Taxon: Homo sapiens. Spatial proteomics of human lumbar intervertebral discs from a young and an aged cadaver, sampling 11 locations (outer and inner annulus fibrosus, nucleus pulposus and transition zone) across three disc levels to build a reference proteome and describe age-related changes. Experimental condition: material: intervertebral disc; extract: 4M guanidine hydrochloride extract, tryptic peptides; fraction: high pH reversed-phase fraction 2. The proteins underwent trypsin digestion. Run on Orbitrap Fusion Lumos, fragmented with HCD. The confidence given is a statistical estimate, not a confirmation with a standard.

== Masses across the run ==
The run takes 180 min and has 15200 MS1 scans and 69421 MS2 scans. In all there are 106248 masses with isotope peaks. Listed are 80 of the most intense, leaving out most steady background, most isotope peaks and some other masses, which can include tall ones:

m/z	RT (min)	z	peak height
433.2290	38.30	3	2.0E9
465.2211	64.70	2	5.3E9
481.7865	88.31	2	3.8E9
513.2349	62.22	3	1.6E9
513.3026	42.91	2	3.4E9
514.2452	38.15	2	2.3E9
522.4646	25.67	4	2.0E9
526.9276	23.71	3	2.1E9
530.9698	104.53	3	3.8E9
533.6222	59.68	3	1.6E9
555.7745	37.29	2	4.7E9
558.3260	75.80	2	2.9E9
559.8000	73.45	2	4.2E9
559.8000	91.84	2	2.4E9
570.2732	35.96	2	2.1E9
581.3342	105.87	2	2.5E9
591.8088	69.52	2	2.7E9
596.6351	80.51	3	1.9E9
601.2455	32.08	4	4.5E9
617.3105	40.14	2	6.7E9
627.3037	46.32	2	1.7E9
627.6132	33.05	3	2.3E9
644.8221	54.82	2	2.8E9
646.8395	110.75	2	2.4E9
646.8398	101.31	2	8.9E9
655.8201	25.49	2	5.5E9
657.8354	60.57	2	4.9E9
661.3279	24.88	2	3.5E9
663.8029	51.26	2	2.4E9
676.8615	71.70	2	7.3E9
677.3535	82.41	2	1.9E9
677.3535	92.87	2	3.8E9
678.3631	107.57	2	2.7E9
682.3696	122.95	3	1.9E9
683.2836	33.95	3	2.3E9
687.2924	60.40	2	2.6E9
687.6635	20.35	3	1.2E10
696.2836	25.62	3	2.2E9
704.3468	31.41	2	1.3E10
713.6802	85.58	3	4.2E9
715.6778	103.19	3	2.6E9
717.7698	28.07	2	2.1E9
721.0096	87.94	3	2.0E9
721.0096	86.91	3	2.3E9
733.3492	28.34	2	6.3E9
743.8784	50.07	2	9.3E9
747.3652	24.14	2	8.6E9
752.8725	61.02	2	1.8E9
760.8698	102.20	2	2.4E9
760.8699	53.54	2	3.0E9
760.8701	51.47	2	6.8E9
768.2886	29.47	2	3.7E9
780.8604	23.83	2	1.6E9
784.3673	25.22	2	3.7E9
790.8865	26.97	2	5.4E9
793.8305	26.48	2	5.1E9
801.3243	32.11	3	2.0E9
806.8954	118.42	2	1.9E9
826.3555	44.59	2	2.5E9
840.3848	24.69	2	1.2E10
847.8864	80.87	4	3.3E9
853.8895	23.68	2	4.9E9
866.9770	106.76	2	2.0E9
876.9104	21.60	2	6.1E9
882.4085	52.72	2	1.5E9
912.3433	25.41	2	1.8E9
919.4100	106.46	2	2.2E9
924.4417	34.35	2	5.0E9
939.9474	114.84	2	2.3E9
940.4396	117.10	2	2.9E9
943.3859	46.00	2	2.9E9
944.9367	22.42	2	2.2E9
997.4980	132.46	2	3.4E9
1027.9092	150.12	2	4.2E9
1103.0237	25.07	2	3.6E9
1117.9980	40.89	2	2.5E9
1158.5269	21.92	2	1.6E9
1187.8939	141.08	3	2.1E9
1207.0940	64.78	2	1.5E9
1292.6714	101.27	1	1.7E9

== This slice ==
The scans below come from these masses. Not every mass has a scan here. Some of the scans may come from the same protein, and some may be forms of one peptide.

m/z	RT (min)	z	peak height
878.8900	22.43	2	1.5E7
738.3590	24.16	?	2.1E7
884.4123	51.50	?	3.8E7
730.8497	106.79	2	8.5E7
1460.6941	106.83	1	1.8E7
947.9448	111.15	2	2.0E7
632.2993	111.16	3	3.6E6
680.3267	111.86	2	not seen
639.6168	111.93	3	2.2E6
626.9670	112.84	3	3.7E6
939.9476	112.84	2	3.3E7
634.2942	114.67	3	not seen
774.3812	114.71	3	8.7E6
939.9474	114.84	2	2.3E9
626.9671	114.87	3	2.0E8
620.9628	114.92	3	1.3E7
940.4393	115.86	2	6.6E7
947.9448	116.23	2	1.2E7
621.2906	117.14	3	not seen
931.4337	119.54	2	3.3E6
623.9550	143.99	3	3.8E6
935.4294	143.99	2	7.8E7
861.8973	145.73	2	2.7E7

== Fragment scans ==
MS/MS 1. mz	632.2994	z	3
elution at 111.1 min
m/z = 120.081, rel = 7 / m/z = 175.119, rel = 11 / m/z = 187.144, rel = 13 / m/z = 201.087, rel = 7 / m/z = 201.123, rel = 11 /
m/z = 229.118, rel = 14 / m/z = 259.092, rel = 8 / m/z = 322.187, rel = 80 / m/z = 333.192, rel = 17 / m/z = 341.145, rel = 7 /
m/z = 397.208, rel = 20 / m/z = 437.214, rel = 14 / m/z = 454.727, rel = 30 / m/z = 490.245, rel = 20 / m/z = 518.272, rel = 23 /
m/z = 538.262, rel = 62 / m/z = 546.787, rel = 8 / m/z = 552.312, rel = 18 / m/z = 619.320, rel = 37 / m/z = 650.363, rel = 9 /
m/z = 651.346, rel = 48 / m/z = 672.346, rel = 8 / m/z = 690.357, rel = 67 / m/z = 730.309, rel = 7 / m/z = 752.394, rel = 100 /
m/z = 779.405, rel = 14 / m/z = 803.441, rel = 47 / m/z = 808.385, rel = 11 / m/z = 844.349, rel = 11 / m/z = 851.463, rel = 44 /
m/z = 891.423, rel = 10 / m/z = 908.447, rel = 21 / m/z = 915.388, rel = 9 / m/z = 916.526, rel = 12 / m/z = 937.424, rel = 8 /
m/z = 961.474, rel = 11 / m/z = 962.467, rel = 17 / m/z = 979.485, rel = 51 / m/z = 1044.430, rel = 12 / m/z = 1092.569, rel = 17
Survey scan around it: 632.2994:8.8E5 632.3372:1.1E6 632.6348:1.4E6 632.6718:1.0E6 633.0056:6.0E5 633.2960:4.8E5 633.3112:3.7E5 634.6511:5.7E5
Candidate sequences:
1) IDVC(cam)P(ox)ENAEVTLTDFR, 0.70
Peaks accounted for:
120.081,Imm-F
175.119,y1
201.087,internal AE
201.123,a2
229.118,b2
322.187,y2
437.214,y3
538.262,y4
651.346,y5
730.309,b6
752.394,y6
844.349,b7
851.463,y7
915.388,b8
1044.430,b9

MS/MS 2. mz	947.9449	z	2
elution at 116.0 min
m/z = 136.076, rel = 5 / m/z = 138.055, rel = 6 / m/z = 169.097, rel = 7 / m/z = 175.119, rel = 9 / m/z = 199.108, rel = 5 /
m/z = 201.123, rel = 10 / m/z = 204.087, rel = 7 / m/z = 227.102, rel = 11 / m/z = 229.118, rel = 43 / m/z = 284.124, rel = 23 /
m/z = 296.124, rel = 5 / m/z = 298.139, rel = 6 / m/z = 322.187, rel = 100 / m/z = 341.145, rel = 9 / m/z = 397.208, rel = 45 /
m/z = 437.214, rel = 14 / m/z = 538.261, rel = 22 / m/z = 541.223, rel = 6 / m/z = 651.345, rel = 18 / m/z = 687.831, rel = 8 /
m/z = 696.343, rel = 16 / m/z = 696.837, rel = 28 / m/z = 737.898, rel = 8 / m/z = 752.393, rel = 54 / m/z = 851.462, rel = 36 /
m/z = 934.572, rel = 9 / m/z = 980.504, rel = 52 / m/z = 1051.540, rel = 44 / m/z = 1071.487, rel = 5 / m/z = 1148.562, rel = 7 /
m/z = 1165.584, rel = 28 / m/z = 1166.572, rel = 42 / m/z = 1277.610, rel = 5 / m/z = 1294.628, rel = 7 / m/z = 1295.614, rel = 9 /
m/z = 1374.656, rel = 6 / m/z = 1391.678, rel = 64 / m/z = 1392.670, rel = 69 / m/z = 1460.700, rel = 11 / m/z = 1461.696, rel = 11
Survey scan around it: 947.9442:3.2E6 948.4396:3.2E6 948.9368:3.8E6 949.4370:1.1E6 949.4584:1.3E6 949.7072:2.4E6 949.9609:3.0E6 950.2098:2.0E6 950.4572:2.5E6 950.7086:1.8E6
Candidate sequences: no reliable match

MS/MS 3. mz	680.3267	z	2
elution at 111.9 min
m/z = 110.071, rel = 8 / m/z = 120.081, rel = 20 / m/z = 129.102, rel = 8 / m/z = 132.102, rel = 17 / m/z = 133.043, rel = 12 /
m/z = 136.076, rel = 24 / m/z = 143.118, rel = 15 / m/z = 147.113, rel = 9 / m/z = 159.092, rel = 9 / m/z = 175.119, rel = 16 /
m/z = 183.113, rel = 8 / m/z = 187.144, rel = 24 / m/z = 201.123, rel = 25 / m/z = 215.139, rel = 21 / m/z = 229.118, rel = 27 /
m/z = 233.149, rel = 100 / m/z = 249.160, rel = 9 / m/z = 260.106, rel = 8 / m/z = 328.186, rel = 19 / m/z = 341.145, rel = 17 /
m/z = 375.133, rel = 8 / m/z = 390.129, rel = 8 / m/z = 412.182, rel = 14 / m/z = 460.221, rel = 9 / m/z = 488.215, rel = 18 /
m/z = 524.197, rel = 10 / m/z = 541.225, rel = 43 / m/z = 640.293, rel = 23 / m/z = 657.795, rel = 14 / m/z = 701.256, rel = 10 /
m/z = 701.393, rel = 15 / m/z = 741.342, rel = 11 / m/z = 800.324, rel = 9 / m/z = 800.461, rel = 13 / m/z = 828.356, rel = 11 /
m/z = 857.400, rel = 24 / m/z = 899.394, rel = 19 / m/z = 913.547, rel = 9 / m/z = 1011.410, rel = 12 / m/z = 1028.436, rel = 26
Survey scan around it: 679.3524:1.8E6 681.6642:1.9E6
Candidate sequences:
1) IDVC(cam)PENAEVTL, 0.99
Peaks accounted for:
132.102,y1
133.043,Imm-C(cam)
201.123,a2
215.139,y2-H2O
229.118,b2
233.149,y2
260.106,internal VC(cam)
328.186,b3
341.145,internal PEN
375.133,internal DVC(cam)
412.182,internal PENA
460.221,a4
488.215,b4
541.225,internal PENAE
640.293,internal PENAEV
828.356,b7
899.394,b8
1011.410,b9-NH3
1028.436,b9

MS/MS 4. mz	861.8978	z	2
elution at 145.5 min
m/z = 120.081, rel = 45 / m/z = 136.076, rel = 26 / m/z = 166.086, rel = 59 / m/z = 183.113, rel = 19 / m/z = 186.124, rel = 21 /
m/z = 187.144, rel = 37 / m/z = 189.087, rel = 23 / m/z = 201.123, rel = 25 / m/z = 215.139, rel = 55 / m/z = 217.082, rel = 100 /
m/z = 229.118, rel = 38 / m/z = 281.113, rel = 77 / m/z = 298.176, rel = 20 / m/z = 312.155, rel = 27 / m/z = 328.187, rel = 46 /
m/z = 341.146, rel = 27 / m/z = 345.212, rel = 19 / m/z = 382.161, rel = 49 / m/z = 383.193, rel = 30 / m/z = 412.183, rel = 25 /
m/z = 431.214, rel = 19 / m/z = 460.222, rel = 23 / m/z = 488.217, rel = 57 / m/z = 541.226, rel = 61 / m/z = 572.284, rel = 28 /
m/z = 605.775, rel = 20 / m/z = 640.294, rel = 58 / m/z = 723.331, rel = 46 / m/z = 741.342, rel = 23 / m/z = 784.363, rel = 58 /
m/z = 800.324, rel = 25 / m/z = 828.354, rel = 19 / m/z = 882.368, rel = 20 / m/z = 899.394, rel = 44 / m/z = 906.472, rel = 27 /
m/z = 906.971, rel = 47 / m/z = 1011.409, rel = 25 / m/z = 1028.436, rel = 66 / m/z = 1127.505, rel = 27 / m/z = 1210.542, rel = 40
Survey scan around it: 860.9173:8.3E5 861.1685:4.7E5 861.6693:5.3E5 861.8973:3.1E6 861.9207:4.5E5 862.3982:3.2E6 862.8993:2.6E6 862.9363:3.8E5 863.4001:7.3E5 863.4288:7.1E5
Relative to scan 3, the neutral mass is about 363.14 Da heavier. The peaks in common include that scan's b2, b3, b4, b7, b8 and b9.
Candidate sequences:
1) IDVC(cam)PENAEVTLTDF, 0.99
Peaks accounted for:
120.081,Imm-F
166.086,y1
187.144,internal TL-CO
189.087,internal TD-CO
201.123,a2
215.139,internal TL
217.082,internal TD
229.118,b2
281.113,y2
328.187,b3
341.146,internal PEN
382.161,y3
412.183,internal PENA
431.214,internal TLTD
460.222,a4
488.217,b4
541.226,internal PENAE
640.294,internal PENAEV
828.354,b7
882.368,b8-NH3
899.394,b8
1011.409,b9-NH3
1028.436,b9
1127.505,b10
1210.542,b11-H2O

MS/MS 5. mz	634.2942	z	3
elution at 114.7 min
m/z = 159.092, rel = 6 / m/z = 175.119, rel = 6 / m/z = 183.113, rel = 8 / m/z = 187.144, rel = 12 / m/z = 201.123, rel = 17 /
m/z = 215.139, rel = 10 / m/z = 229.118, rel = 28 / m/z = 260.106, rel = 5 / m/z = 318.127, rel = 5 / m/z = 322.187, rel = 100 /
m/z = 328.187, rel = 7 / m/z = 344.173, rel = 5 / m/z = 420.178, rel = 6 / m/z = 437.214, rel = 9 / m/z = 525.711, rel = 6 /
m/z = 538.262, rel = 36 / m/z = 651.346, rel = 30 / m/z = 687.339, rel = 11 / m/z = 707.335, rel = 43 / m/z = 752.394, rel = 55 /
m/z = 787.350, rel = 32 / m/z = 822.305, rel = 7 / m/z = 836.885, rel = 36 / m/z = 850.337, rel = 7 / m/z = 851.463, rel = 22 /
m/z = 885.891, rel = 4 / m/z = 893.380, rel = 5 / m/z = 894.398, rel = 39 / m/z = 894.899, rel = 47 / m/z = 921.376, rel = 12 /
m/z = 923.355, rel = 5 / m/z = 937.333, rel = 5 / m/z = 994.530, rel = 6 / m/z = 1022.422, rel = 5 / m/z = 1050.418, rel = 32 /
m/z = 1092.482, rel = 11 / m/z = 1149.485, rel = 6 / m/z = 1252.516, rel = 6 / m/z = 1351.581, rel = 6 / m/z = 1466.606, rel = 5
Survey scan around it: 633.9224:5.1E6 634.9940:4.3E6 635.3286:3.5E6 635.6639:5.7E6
Candidate sequences:
1) IDVC(cam)PENAEVTLTDFR + a sodium ion in place of a proton (+21.982 Da) (site open), 0.90
Peaks accounted for:
175.119,y1
187.144,internal TL-CO
201.123,a2
215.139,internal TL
229.118,b2
260.106,internal VC(cam)
322.187,y2
328.187,b3
437.214,y3
538.262,y4
651.346,y5
707.335,y12^2+
752.394,y6
787.350,y13^2+
836.885,y14^2+
850.337,b7
851.463,y7
885.891,y15-NH3^2+
893.380,a8
894.398,y15^2+
894.899,y15^2+ 13C
921.376,b8
1022.422,a9
1050.418,b9
1149.485,b10

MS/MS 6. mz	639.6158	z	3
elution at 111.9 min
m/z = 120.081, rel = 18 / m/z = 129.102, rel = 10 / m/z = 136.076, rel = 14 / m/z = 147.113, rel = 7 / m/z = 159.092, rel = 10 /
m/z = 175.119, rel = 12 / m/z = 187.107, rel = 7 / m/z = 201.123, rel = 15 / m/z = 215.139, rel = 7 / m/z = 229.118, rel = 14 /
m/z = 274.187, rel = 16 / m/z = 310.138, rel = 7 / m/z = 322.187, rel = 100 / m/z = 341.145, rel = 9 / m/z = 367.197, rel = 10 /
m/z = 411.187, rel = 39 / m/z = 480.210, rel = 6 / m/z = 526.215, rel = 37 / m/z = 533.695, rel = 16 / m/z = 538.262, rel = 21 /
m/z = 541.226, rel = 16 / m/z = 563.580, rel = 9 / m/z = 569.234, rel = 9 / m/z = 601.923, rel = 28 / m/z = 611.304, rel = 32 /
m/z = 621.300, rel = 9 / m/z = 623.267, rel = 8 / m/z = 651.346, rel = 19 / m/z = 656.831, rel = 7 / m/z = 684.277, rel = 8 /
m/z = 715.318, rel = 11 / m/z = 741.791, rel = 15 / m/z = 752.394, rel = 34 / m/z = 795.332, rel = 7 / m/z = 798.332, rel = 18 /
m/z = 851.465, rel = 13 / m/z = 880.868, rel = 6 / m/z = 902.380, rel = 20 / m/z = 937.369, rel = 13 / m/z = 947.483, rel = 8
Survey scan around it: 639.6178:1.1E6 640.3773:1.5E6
Compared with scan 5, this peptide measures about 15.96 Da heavier. The peaks in common include that scan's b2, y1, y2, y4, y5, y6 and y7. Moved by the same mass, divided by the ion's charge: that scan's y12^2+ to 715.318, y13^2+ to 795.332, y15^2+ to 902.380.
Candidate sequences:
1) IDVC(cam)PENAEVTLTDFR with a calcium ion in place of two protons (+37.947 Da); the site is not settled, 0.90
Peaks accounted for:
120.081,Imm-F
175.119,y1
201.123,a2
215.139,internal TL
229.118,b2
322.187,y2
538.262,y4
563.580,y14^3+
601.923,y15^3+
651.346,y5
715.318,y12^2+
752.394,y6
795.332,y13^2+
851.465,y7
902.380,y15^2+

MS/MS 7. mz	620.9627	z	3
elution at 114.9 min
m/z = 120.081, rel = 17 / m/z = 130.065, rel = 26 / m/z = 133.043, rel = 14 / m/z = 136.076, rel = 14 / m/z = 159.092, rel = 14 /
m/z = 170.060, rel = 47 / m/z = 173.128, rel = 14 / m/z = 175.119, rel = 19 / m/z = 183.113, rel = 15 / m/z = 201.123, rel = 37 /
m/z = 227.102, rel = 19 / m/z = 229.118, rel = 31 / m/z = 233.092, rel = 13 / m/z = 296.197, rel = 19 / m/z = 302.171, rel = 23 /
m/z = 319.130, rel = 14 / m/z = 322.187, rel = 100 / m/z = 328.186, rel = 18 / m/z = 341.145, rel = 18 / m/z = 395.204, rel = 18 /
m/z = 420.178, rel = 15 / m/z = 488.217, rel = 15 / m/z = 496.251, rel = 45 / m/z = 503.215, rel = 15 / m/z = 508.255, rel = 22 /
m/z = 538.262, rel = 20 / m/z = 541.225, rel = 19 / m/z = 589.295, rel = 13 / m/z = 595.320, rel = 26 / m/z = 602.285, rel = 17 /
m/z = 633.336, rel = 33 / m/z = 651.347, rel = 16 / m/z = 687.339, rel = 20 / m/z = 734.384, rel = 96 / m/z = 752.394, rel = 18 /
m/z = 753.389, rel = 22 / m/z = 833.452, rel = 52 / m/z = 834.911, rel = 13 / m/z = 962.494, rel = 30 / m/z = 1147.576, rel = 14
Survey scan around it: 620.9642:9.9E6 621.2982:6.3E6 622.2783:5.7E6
Against scan 5, the neutral mass is about 39.99 Da lighter. Recurring here: scan 5's b2, b3, y1, y2, y4 and y5. Moved by the same mass, divided by the ion's charge: that scan's y12^2+ to 687.339.
Candidate sequences:
1) IDVC(cam)PENAEVT(-h2o)LTDFR, 0.85
Peaks accounted for:
120.081,Imm-F
133.043,Imm-C(cam)
175.119,y1
183.113,internal VT(-h2o)
201.123,a2
227.102,internal PE
229.118,b2
296.197,internal VT(-h2o)L
322.187,y2
328.186,b3
341.145,internal PEN
488.217,b4
538.262,y4
541.225,internal PENAE
633.336,y5-H2O
651.347,y5
687.339,y12^2+
734.384,y6
833.452,y7
962.494,y8
1147.576,y10

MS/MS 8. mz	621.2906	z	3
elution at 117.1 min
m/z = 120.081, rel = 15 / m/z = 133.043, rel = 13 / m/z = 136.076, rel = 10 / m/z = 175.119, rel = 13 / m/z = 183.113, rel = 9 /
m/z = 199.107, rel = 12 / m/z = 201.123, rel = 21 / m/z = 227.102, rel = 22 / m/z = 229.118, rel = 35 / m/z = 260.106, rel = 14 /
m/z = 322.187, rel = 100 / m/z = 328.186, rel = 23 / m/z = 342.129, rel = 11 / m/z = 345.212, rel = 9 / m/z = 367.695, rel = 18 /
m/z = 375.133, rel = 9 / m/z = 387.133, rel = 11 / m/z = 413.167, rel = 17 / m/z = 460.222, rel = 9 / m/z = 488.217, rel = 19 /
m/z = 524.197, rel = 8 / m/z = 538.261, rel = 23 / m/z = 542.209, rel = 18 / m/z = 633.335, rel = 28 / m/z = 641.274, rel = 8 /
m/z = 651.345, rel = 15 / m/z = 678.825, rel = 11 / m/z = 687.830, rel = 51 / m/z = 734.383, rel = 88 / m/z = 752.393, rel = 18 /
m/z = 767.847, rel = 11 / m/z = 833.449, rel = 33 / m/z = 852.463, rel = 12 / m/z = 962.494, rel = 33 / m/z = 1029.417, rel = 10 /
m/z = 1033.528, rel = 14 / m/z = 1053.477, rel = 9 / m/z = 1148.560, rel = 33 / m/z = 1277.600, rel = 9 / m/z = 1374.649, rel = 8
Against scan 7, this peptide measures about 0.98 Da heavier. Shared peaks include scan 7's b2, b3, b4, y1, y2, y4 and y5. Moved by the same mass, divided by the ion's charge: scan 7's y10 to 1148.560, y12^2+ to 687.830.
Candidate sequences:
1) IDVC(cam)PEN(-nh3)AEVTLTDFR, 0.70
Peaks accounted for:
120.081,Imm-F
133.043,Imm-C(cam)
175.119,y1
199.107,internal PE-CO
201.123,a2
227.102,internal PE
229.118,b2
260.106,internal VC(cam)
322.187,y2
328.186,b3
367.695,y6-H2O^2+
375.133,internal DVC(cam)
387.133,internal C(cam)PE
460.222,a4
488.217,b4
524.197,internal PEN(-nh3)AE
538.261,y4
633.335,y5-H2O
651.345,y5
678.825,y12-H2O^2+
687.830,y12^2+
734.383,y6-H2O
752.393,y6
767.847,y13^2+
833.449,y7-H2O
962.494,y8-H2O
1033.528,y9-H2O
1148.560,y10
1277.600,y11
1374.649,y12

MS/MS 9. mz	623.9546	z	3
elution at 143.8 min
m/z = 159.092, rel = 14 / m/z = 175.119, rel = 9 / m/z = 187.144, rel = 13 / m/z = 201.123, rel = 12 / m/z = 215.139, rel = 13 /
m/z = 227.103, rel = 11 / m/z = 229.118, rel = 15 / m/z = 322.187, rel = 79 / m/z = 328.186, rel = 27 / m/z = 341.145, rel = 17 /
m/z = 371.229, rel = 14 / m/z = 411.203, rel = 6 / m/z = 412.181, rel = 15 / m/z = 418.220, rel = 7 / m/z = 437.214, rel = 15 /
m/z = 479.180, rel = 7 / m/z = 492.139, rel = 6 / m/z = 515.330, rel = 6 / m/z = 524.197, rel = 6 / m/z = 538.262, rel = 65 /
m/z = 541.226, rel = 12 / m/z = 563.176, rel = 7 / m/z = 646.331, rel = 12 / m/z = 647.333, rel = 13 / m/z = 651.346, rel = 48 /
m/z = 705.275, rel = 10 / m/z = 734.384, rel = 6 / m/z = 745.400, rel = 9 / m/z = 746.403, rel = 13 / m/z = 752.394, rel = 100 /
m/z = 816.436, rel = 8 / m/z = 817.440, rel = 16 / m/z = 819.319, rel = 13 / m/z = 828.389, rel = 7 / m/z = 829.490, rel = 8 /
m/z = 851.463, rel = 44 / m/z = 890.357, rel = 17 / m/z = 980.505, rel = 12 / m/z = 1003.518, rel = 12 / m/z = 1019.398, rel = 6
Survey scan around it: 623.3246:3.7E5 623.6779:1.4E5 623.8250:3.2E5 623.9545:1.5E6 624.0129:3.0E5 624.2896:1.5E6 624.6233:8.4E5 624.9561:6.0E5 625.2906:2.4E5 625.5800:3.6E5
Against scan 7, this peptide measures about 8.98 Da heavier. The peaks in common include scan 7's b2, b3, y1, y2, y4 and y5.
Candidate sequences:
1) IDVC(triox)PENAEVTLTDFR, 0.90
Peaks accounted for:
175.119,y1
187.144,internal TL-CO
201.123,a2
215.139,internal TL
227.103,internal PE
229.118,b2
322.187,y2
328.186,b3
341.145,internal PEN
412.181,internal PENA
437.214,y3
479.180,b4
492.139,internal C(triox)PEN
538.262,y4
541.226,internal PENAE
651.346,y5
705.275,b6
734.384,y6-H2O
752.394,y6
819.319,b7
851.463,y7
890.357,b8
980.505,y8
1019.398,b9

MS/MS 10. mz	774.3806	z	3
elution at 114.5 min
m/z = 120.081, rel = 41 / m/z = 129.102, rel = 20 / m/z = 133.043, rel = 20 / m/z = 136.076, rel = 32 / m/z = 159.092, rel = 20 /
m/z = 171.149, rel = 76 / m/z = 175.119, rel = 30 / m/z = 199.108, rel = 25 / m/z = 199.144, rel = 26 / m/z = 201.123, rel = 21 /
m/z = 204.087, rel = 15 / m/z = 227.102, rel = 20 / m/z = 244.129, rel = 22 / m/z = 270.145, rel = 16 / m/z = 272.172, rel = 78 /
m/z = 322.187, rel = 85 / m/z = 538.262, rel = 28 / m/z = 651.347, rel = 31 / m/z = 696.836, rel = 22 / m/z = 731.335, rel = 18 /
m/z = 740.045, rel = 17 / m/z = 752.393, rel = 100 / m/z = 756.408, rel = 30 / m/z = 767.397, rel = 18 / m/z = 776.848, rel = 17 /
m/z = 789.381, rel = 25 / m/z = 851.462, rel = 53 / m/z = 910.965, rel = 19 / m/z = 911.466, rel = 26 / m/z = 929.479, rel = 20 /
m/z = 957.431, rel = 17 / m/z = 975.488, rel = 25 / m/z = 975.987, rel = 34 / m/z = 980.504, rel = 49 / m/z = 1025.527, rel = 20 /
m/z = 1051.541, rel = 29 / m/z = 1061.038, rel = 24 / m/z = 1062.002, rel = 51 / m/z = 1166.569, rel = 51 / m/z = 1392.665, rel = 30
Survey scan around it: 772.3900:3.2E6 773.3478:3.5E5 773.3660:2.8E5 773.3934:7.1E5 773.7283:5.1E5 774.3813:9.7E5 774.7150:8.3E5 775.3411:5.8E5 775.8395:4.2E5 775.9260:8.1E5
Compared with scan 6, this peptide measures about 404.29 Da heavier. Recurring here: that scan's y1, y2, y4, y5, y6 and y7.
Candidate sequences:
1) VVDKIDVC(cam)PEN(deam)AEVTLTDFR, 0.99
Peaks accounted for:
120.081,Imm-F
133.043,Imm-C(cam)
171.149,a2
175.119,y1
199.108,internal PE-CO
199.144,b2
201.123,internal VT
227.102,internal PE
244.129,internal DK
322.187,y2
538.262,y4
651.347,y5
696.836,y12^2+
752.393,y6
776.848,y13^2+
851.462,y7
911.466,b8-H2O
929.479,b8
980.504,y8
1051.541,y9
1062.002,y18^2+
1166.569,y10
1392.665,y12

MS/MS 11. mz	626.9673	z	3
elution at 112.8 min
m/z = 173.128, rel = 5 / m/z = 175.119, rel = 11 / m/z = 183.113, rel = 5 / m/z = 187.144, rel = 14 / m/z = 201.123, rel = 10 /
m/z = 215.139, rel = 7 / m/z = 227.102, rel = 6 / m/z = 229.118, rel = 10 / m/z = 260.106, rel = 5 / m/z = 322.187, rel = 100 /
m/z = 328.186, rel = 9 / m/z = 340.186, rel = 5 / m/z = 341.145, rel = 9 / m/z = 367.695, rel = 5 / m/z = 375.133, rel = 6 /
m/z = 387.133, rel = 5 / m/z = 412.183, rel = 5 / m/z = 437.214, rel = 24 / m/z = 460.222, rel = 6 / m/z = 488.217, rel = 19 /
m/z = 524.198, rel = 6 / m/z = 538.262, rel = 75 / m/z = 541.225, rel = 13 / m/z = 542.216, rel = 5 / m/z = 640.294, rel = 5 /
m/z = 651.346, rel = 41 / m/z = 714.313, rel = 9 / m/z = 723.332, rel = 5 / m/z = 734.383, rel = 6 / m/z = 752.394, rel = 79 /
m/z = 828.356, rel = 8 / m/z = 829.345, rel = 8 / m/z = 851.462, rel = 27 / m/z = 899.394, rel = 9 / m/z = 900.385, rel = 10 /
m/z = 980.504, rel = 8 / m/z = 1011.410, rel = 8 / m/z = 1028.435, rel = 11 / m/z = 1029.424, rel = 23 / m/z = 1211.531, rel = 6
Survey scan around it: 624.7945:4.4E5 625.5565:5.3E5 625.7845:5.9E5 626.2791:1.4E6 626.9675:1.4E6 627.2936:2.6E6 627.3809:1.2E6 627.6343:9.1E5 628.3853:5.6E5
Relative to scan 9, this peptide measures about 9.04 Da heavier. Recurring here: that scan's y1, y2, y3, y4, y5, y6, y7 and y8. Moved by the same mass: that scan's b4 to 488.217, b6 to 714.313, b7 to 828.356, b8 to 899.394, b9 to 1028.435.
Candidate sequences:
1) IDVC(cam)PENAEVTLTDFR, 0.99
Peaks accounted for:
175.119,y1
187.144,internal TL-CO
201.123,a2
215.139,internal TL
227.102,internal PE
229.118,b2
260.106,internal VC(cam)
322.187,y2
328.186,b3
341.145,internal PEN
367.695,y6-H2O^2+
375.133,internal DVC(cam)
387.133,internal C(cam)PE
412.183,internal PENA
437.214,y3
460.222,a4
488.217,b4
538.262,y4
541.225,internal PENAE
640.294,internal PENAEV
651.346,y5
714.313,b6
734.383,y6-H2O
752.394,y6
828.356,b7
851.462,y7
899.394,b8
980.504,y8
1011.410,b9-NH3
1028.435,b9
1211.531,b11-NH3

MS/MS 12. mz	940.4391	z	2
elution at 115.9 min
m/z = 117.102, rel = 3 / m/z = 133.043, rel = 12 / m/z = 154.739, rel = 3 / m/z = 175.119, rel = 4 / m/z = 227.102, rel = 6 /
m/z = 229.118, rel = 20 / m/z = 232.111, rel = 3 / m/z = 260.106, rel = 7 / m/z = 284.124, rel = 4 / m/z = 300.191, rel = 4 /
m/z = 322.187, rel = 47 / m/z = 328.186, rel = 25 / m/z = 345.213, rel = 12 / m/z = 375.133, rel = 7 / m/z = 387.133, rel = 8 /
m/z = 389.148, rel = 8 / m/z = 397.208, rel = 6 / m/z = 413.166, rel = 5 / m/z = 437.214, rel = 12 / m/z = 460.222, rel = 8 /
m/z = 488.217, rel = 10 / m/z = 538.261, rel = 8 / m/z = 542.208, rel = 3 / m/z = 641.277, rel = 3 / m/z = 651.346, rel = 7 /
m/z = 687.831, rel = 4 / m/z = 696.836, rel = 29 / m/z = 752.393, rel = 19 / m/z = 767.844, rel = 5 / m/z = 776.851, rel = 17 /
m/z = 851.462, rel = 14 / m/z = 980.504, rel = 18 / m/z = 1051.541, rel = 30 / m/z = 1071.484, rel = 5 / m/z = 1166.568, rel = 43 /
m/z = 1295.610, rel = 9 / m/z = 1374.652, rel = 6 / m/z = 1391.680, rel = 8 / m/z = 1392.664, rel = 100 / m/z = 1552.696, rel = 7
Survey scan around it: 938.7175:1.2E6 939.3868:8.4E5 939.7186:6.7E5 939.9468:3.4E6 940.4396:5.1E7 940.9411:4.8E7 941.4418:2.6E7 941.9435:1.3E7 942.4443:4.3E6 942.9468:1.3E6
Compared with scan 11, this peptide measures about 0.98 Da heavier. The peaks in common include scan 11's y1, y2, y3, y4, y5, y6, y7 and y8.
Candidate sequences:
1) IDVC(cam)PEN(deam)AEVTLTDFR, 0.99
Peaks accounted for:
133.043,Imm-C(cam)
175.119,y1
227.102,internal PE
229.118,b2
232.111,internal VC(cam)-CO
260.106,internal VC(cam)
300.191,a3
322.187,y2
328.186,b3
375.133,internal DVC(cam)
387.133,internal C(cam)PE
413.166,internal PEN(deam)A
437.214,y3
460.222,a4
488.217,b4
538.261,y4
542.208,internal PEN(deam)AE
641.277,internal PEN(deam)AEV
651.346,y5
687.831,y12-H2O^2+
696.836,y12^2+
752.393,y6
767.844,y13-H2O^2+
776.851,y13^2+
851.462,y7
980.504,y8
1051.541,y9
1166.568,y10
1295.610,y11
1374.652,y12-H2O
1392.664,y12
1552.696,y13

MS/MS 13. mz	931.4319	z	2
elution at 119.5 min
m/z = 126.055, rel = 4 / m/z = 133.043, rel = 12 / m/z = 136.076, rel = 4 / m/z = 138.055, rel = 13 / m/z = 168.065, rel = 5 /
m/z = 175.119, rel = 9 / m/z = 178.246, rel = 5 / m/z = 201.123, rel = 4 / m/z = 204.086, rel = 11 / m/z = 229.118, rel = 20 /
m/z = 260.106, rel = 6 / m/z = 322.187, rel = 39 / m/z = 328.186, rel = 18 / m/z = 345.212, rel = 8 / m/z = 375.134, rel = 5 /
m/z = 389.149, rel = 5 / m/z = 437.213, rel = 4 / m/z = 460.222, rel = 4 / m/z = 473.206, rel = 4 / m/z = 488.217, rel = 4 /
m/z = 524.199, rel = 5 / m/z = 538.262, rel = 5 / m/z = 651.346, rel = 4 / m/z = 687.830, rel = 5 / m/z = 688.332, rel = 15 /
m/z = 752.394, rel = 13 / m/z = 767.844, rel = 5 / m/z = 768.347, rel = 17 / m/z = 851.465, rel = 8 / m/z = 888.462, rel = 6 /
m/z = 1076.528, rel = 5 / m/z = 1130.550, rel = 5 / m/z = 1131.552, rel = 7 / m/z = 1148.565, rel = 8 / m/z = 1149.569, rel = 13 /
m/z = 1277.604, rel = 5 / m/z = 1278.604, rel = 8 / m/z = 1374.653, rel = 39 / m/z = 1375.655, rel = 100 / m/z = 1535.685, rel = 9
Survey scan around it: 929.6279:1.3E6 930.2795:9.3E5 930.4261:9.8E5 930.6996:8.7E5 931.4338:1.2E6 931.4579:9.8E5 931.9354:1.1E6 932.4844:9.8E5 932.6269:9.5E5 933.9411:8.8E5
Against scan 11, this peptide measures about 17.03 Da lighter. The peaks in common include that scan's b4, y1, y2, y3, y4, y5, y6 and y7.
Candidate sequences:
1) IDVC(cam)PEN(-nh3)AEVTLTDFR, 0.70
Peaks accounted for:
133.043,Imm-C(cam)
175.119,y1
201.123,a2
229.118,b2
260.106,internal VC(cam)
322.187,y2
328.186,b3
375.134,internal DVC(cam)
437.213,y3
460.222,a4
488.217,b4
524.199,internal PEN(-nh3)AE
538.262,y4
651.346,y5
687.830,y12^2+
752.394,y6
767.844,y13^2+
851.465,y7
1130.550,y10-H2O
1131.552,y10-H2O 13C
1148.565,y10
1277.604,y11
1374.653,y12

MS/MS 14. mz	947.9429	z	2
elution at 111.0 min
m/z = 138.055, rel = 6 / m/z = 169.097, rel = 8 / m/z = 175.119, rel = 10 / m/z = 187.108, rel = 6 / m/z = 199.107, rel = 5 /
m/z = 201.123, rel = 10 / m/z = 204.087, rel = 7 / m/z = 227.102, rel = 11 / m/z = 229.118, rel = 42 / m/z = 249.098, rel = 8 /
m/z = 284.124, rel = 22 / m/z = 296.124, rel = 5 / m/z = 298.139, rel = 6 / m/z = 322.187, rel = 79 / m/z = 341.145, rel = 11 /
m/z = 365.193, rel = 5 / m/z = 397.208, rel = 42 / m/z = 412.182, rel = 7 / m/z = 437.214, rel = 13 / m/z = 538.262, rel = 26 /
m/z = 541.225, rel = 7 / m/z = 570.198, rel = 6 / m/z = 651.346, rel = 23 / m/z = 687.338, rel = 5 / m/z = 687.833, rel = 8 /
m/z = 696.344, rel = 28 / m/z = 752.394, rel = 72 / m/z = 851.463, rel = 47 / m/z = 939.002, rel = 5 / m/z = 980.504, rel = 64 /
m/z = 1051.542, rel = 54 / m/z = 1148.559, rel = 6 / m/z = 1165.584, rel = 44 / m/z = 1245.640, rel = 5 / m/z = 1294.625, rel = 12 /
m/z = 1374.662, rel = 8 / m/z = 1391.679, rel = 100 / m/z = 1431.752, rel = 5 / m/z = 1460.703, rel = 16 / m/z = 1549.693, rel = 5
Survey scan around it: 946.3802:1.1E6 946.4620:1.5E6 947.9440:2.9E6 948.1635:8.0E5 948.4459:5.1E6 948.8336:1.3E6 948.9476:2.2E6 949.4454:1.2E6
Candidate sequences: unassigned

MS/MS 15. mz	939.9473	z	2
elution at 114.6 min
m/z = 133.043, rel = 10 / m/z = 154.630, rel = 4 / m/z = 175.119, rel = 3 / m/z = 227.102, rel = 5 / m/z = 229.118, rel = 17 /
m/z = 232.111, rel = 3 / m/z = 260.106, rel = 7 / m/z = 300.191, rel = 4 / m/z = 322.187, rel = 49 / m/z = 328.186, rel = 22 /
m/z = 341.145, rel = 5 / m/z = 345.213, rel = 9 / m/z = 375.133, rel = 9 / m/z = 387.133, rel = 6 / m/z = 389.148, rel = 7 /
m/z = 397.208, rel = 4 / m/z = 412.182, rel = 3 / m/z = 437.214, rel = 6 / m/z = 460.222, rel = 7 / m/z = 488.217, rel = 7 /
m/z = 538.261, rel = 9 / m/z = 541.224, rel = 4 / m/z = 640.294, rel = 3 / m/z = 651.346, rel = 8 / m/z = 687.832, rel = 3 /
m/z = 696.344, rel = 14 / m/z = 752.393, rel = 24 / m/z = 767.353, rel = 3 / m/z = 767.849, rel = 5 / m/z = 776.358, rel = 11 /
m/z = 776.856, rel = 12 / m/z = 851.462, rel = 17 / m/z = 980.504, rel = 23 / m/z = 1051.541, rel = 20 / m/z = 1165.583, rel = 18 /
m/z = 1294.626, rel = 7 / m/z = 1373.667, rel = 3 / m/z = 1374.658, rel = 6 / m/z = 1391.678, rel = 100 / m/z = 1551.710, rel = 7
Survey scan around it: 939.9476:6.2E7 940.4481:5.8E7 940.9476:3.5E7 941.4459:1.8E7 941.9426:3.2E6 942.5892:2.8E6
The same neutral mass as scan 11, in a different charge state, but 2 min later. Shared peaks include that scan's y1, y2, y3, y4, y5, y6, y7 and y8.
Candidate sequences:
1) IDVC(cam)PENAEVTLTDFR, 0.99
Peaks accounted for:
133.043,Imm-C(cam)
175.119,y1
227.102,internal PE
229.118,b2
232.111,internal VC(cam)-CO
260.106,internal VC(cam)
300.191,a3
322.187,y2
328.186,b3
341.145,internal PEN
375.133,internal DVC(cam)
387.133,internal C(cam)PE
412.182,internal PENA
437.214,y3
460.222,a4
488.217,b4
538.261,y4
541.224,internal PENAE
640.294,internal PENAEV
651.346,y5
687.832,y12-NH3^2+
696.344,y12^2+
752.393,y6
767.353,y13-H2O^2+
767.849,y13-NH3^2+
776.358,y13^2+
776.856,y13^2+ 13C
851.462,y7
980.504,y8
1051.541,y9
1165.583,y10
1294.626,y11
1373.667,y12-H2O
1374.658,y12-NH3
1391.678,y12
1551.710,y13

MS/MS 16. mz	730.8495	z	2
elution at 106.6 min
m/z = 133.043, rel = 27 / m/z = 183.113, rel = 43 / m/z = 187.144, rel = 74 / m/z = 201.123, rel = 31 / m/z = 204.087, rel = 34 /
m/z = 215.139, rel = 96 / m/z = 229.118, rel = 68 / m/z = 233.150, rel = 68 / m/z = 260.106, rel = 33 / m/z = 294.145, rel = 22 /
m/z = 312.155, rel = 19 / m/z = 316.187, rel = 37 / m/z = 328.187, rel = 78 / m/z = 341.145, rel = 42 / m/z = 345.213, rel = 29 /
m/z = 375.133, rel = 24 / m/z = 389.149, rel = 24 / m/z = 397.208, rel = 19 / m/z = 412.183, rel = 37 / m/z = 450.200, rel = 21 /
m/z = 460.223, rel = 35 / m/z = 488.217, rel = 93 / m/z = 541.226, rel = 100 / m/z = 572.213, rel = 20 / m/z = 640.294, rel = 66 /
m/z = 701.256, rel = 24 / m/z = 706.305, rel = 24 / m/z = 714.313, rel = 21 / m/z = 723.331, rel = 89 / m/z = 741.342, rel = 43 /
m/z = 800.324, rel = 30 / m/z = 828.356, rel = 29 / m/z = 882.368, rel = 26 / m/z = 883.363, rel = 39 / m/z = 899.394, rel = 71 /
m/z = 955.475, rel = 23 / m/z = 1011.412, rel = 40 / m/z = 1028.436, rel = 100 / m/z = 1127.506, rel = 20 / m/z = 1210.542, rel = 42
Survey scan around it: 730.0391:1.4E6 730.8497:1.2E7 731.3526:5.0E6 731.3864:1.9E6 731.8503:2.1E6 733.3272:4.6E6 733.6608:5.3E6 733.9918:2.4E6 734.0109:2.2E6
Relative to scan 3, this peptide measures about 101.05 Da heavier. Shared peaks include scan 3's b2, b3, b4, b7, b8 and b9. Shifted by that mass: that scan's y1 to 233.150 (y2 here).
Candidate sequences:
1) IDVC(cam)PENAEVTLT, 0.99
Peaks accounted for:
133.043,Imm-C(cam)
201.123,a2
215.139,y2-H2O
229.118,b2
233.150,y2
260.106,internal VC(cam)
316.187,y3-H2O
328.187,b3
341.145,internal PEN
375.133,internal DVC(cam)
412.183,internal PENA
460.223,a4
488.217,b4
541.226,internal PENAE
640.294,internal PENAEV
714.313,b6
828.356,b7
882.368,b8-NH3
899.394,b8
955.475,y9-H2O
1011.412,b9-NH3
1028.436,b9
1127.506,b10
1210.542,b11-H2O

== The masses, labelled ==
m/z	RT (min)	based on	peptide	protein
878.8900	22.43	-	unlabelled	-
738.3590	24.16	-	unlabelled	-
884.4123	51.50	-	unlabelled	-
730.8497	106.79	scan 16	IDVC(cam)PENAEVTLT	COMP (or a close relative)
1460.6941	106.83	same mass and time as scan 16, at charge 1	IDVC(cam)PENAEVTLT	COMP (or a close relative)
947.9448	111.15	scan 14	unlabelled	-
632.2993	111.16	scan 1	IDVC(cam)P(ox)ENAEVTLTDFR (uncertain)	COMP (or a close relative), if the peptide is right
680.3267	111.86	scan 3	IDVC(cam)PENAEVTL	COMP (or a close relative)
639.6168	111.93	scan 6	IDVC(cam)PENAEVTLTDFR and a calcium ion in place of two protons (+37.947 Da), position not fixed by the fragments	COMP (or a close relative)
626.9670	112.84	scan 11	IDVC(cam)PENAEVTLTDFR	COMP (or a close relative)
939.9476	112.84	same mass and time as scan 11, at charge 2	IDVC(cam)PENAEVTLTDFR	COMP (or a close relative)
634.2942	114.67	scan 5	IDVC(cam)PENAEVTLTDFR plus a sodium ion in place of a proton (+21.982 Da), site not determined	COMP (or a close relative)
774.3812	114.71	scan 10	VVDKIDVC(cam)PEN(deam)AEVTLTDFR	COMP
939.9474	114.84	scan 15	IDVC(cam)PENAEVTLTDFR	COMP (or a close relative)
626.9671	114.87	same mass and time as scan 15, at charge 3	IDVC(cam)PENAEVTLTDFR	COMP (or a close relative)
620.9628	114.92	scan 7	IDVC(cam)PENAEVT(-h2o)LTDFR	COMP (or a close relative)
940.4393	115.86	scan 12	IDVC(cam)PEN(deam)AEVTLTDFR	COMP (or a close relative)
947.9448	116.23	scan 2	unlabelled	-
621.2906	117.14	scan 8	IDVC(cam)PEN(-nh3)AEVTLTDFR (uncertain)	COMP (or a close relative), if the peptide is right
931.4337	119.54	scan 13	IDVC(cam)PEN(-nh3)AEVTLTDFR (uncertain)	COMP (or a close relative), if the peptide is right
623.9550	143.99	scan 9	IDVC(triox)PENAEVTLTDFR	COMP (or a close relative)
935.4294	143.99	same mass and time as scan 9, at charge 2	IDVC(triox)PENAEVTLTDFR	COMP (or a close relative)
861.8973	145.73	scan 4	IDVC(cam)PENAEVTLTDF	COMP (or a close relative)

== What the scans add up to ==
- Scans 3, 4, 5, 6, 7, 9, 10, 11, 12, 15 and 16: 5 peptides of Cartilage oligomeric matrix protein (COMP, P49747). These scans cover residues 513-532 of its 757 residues. 4 of the peptides could also come from a close relative. Scans 1, 8 and 13 may belong here too.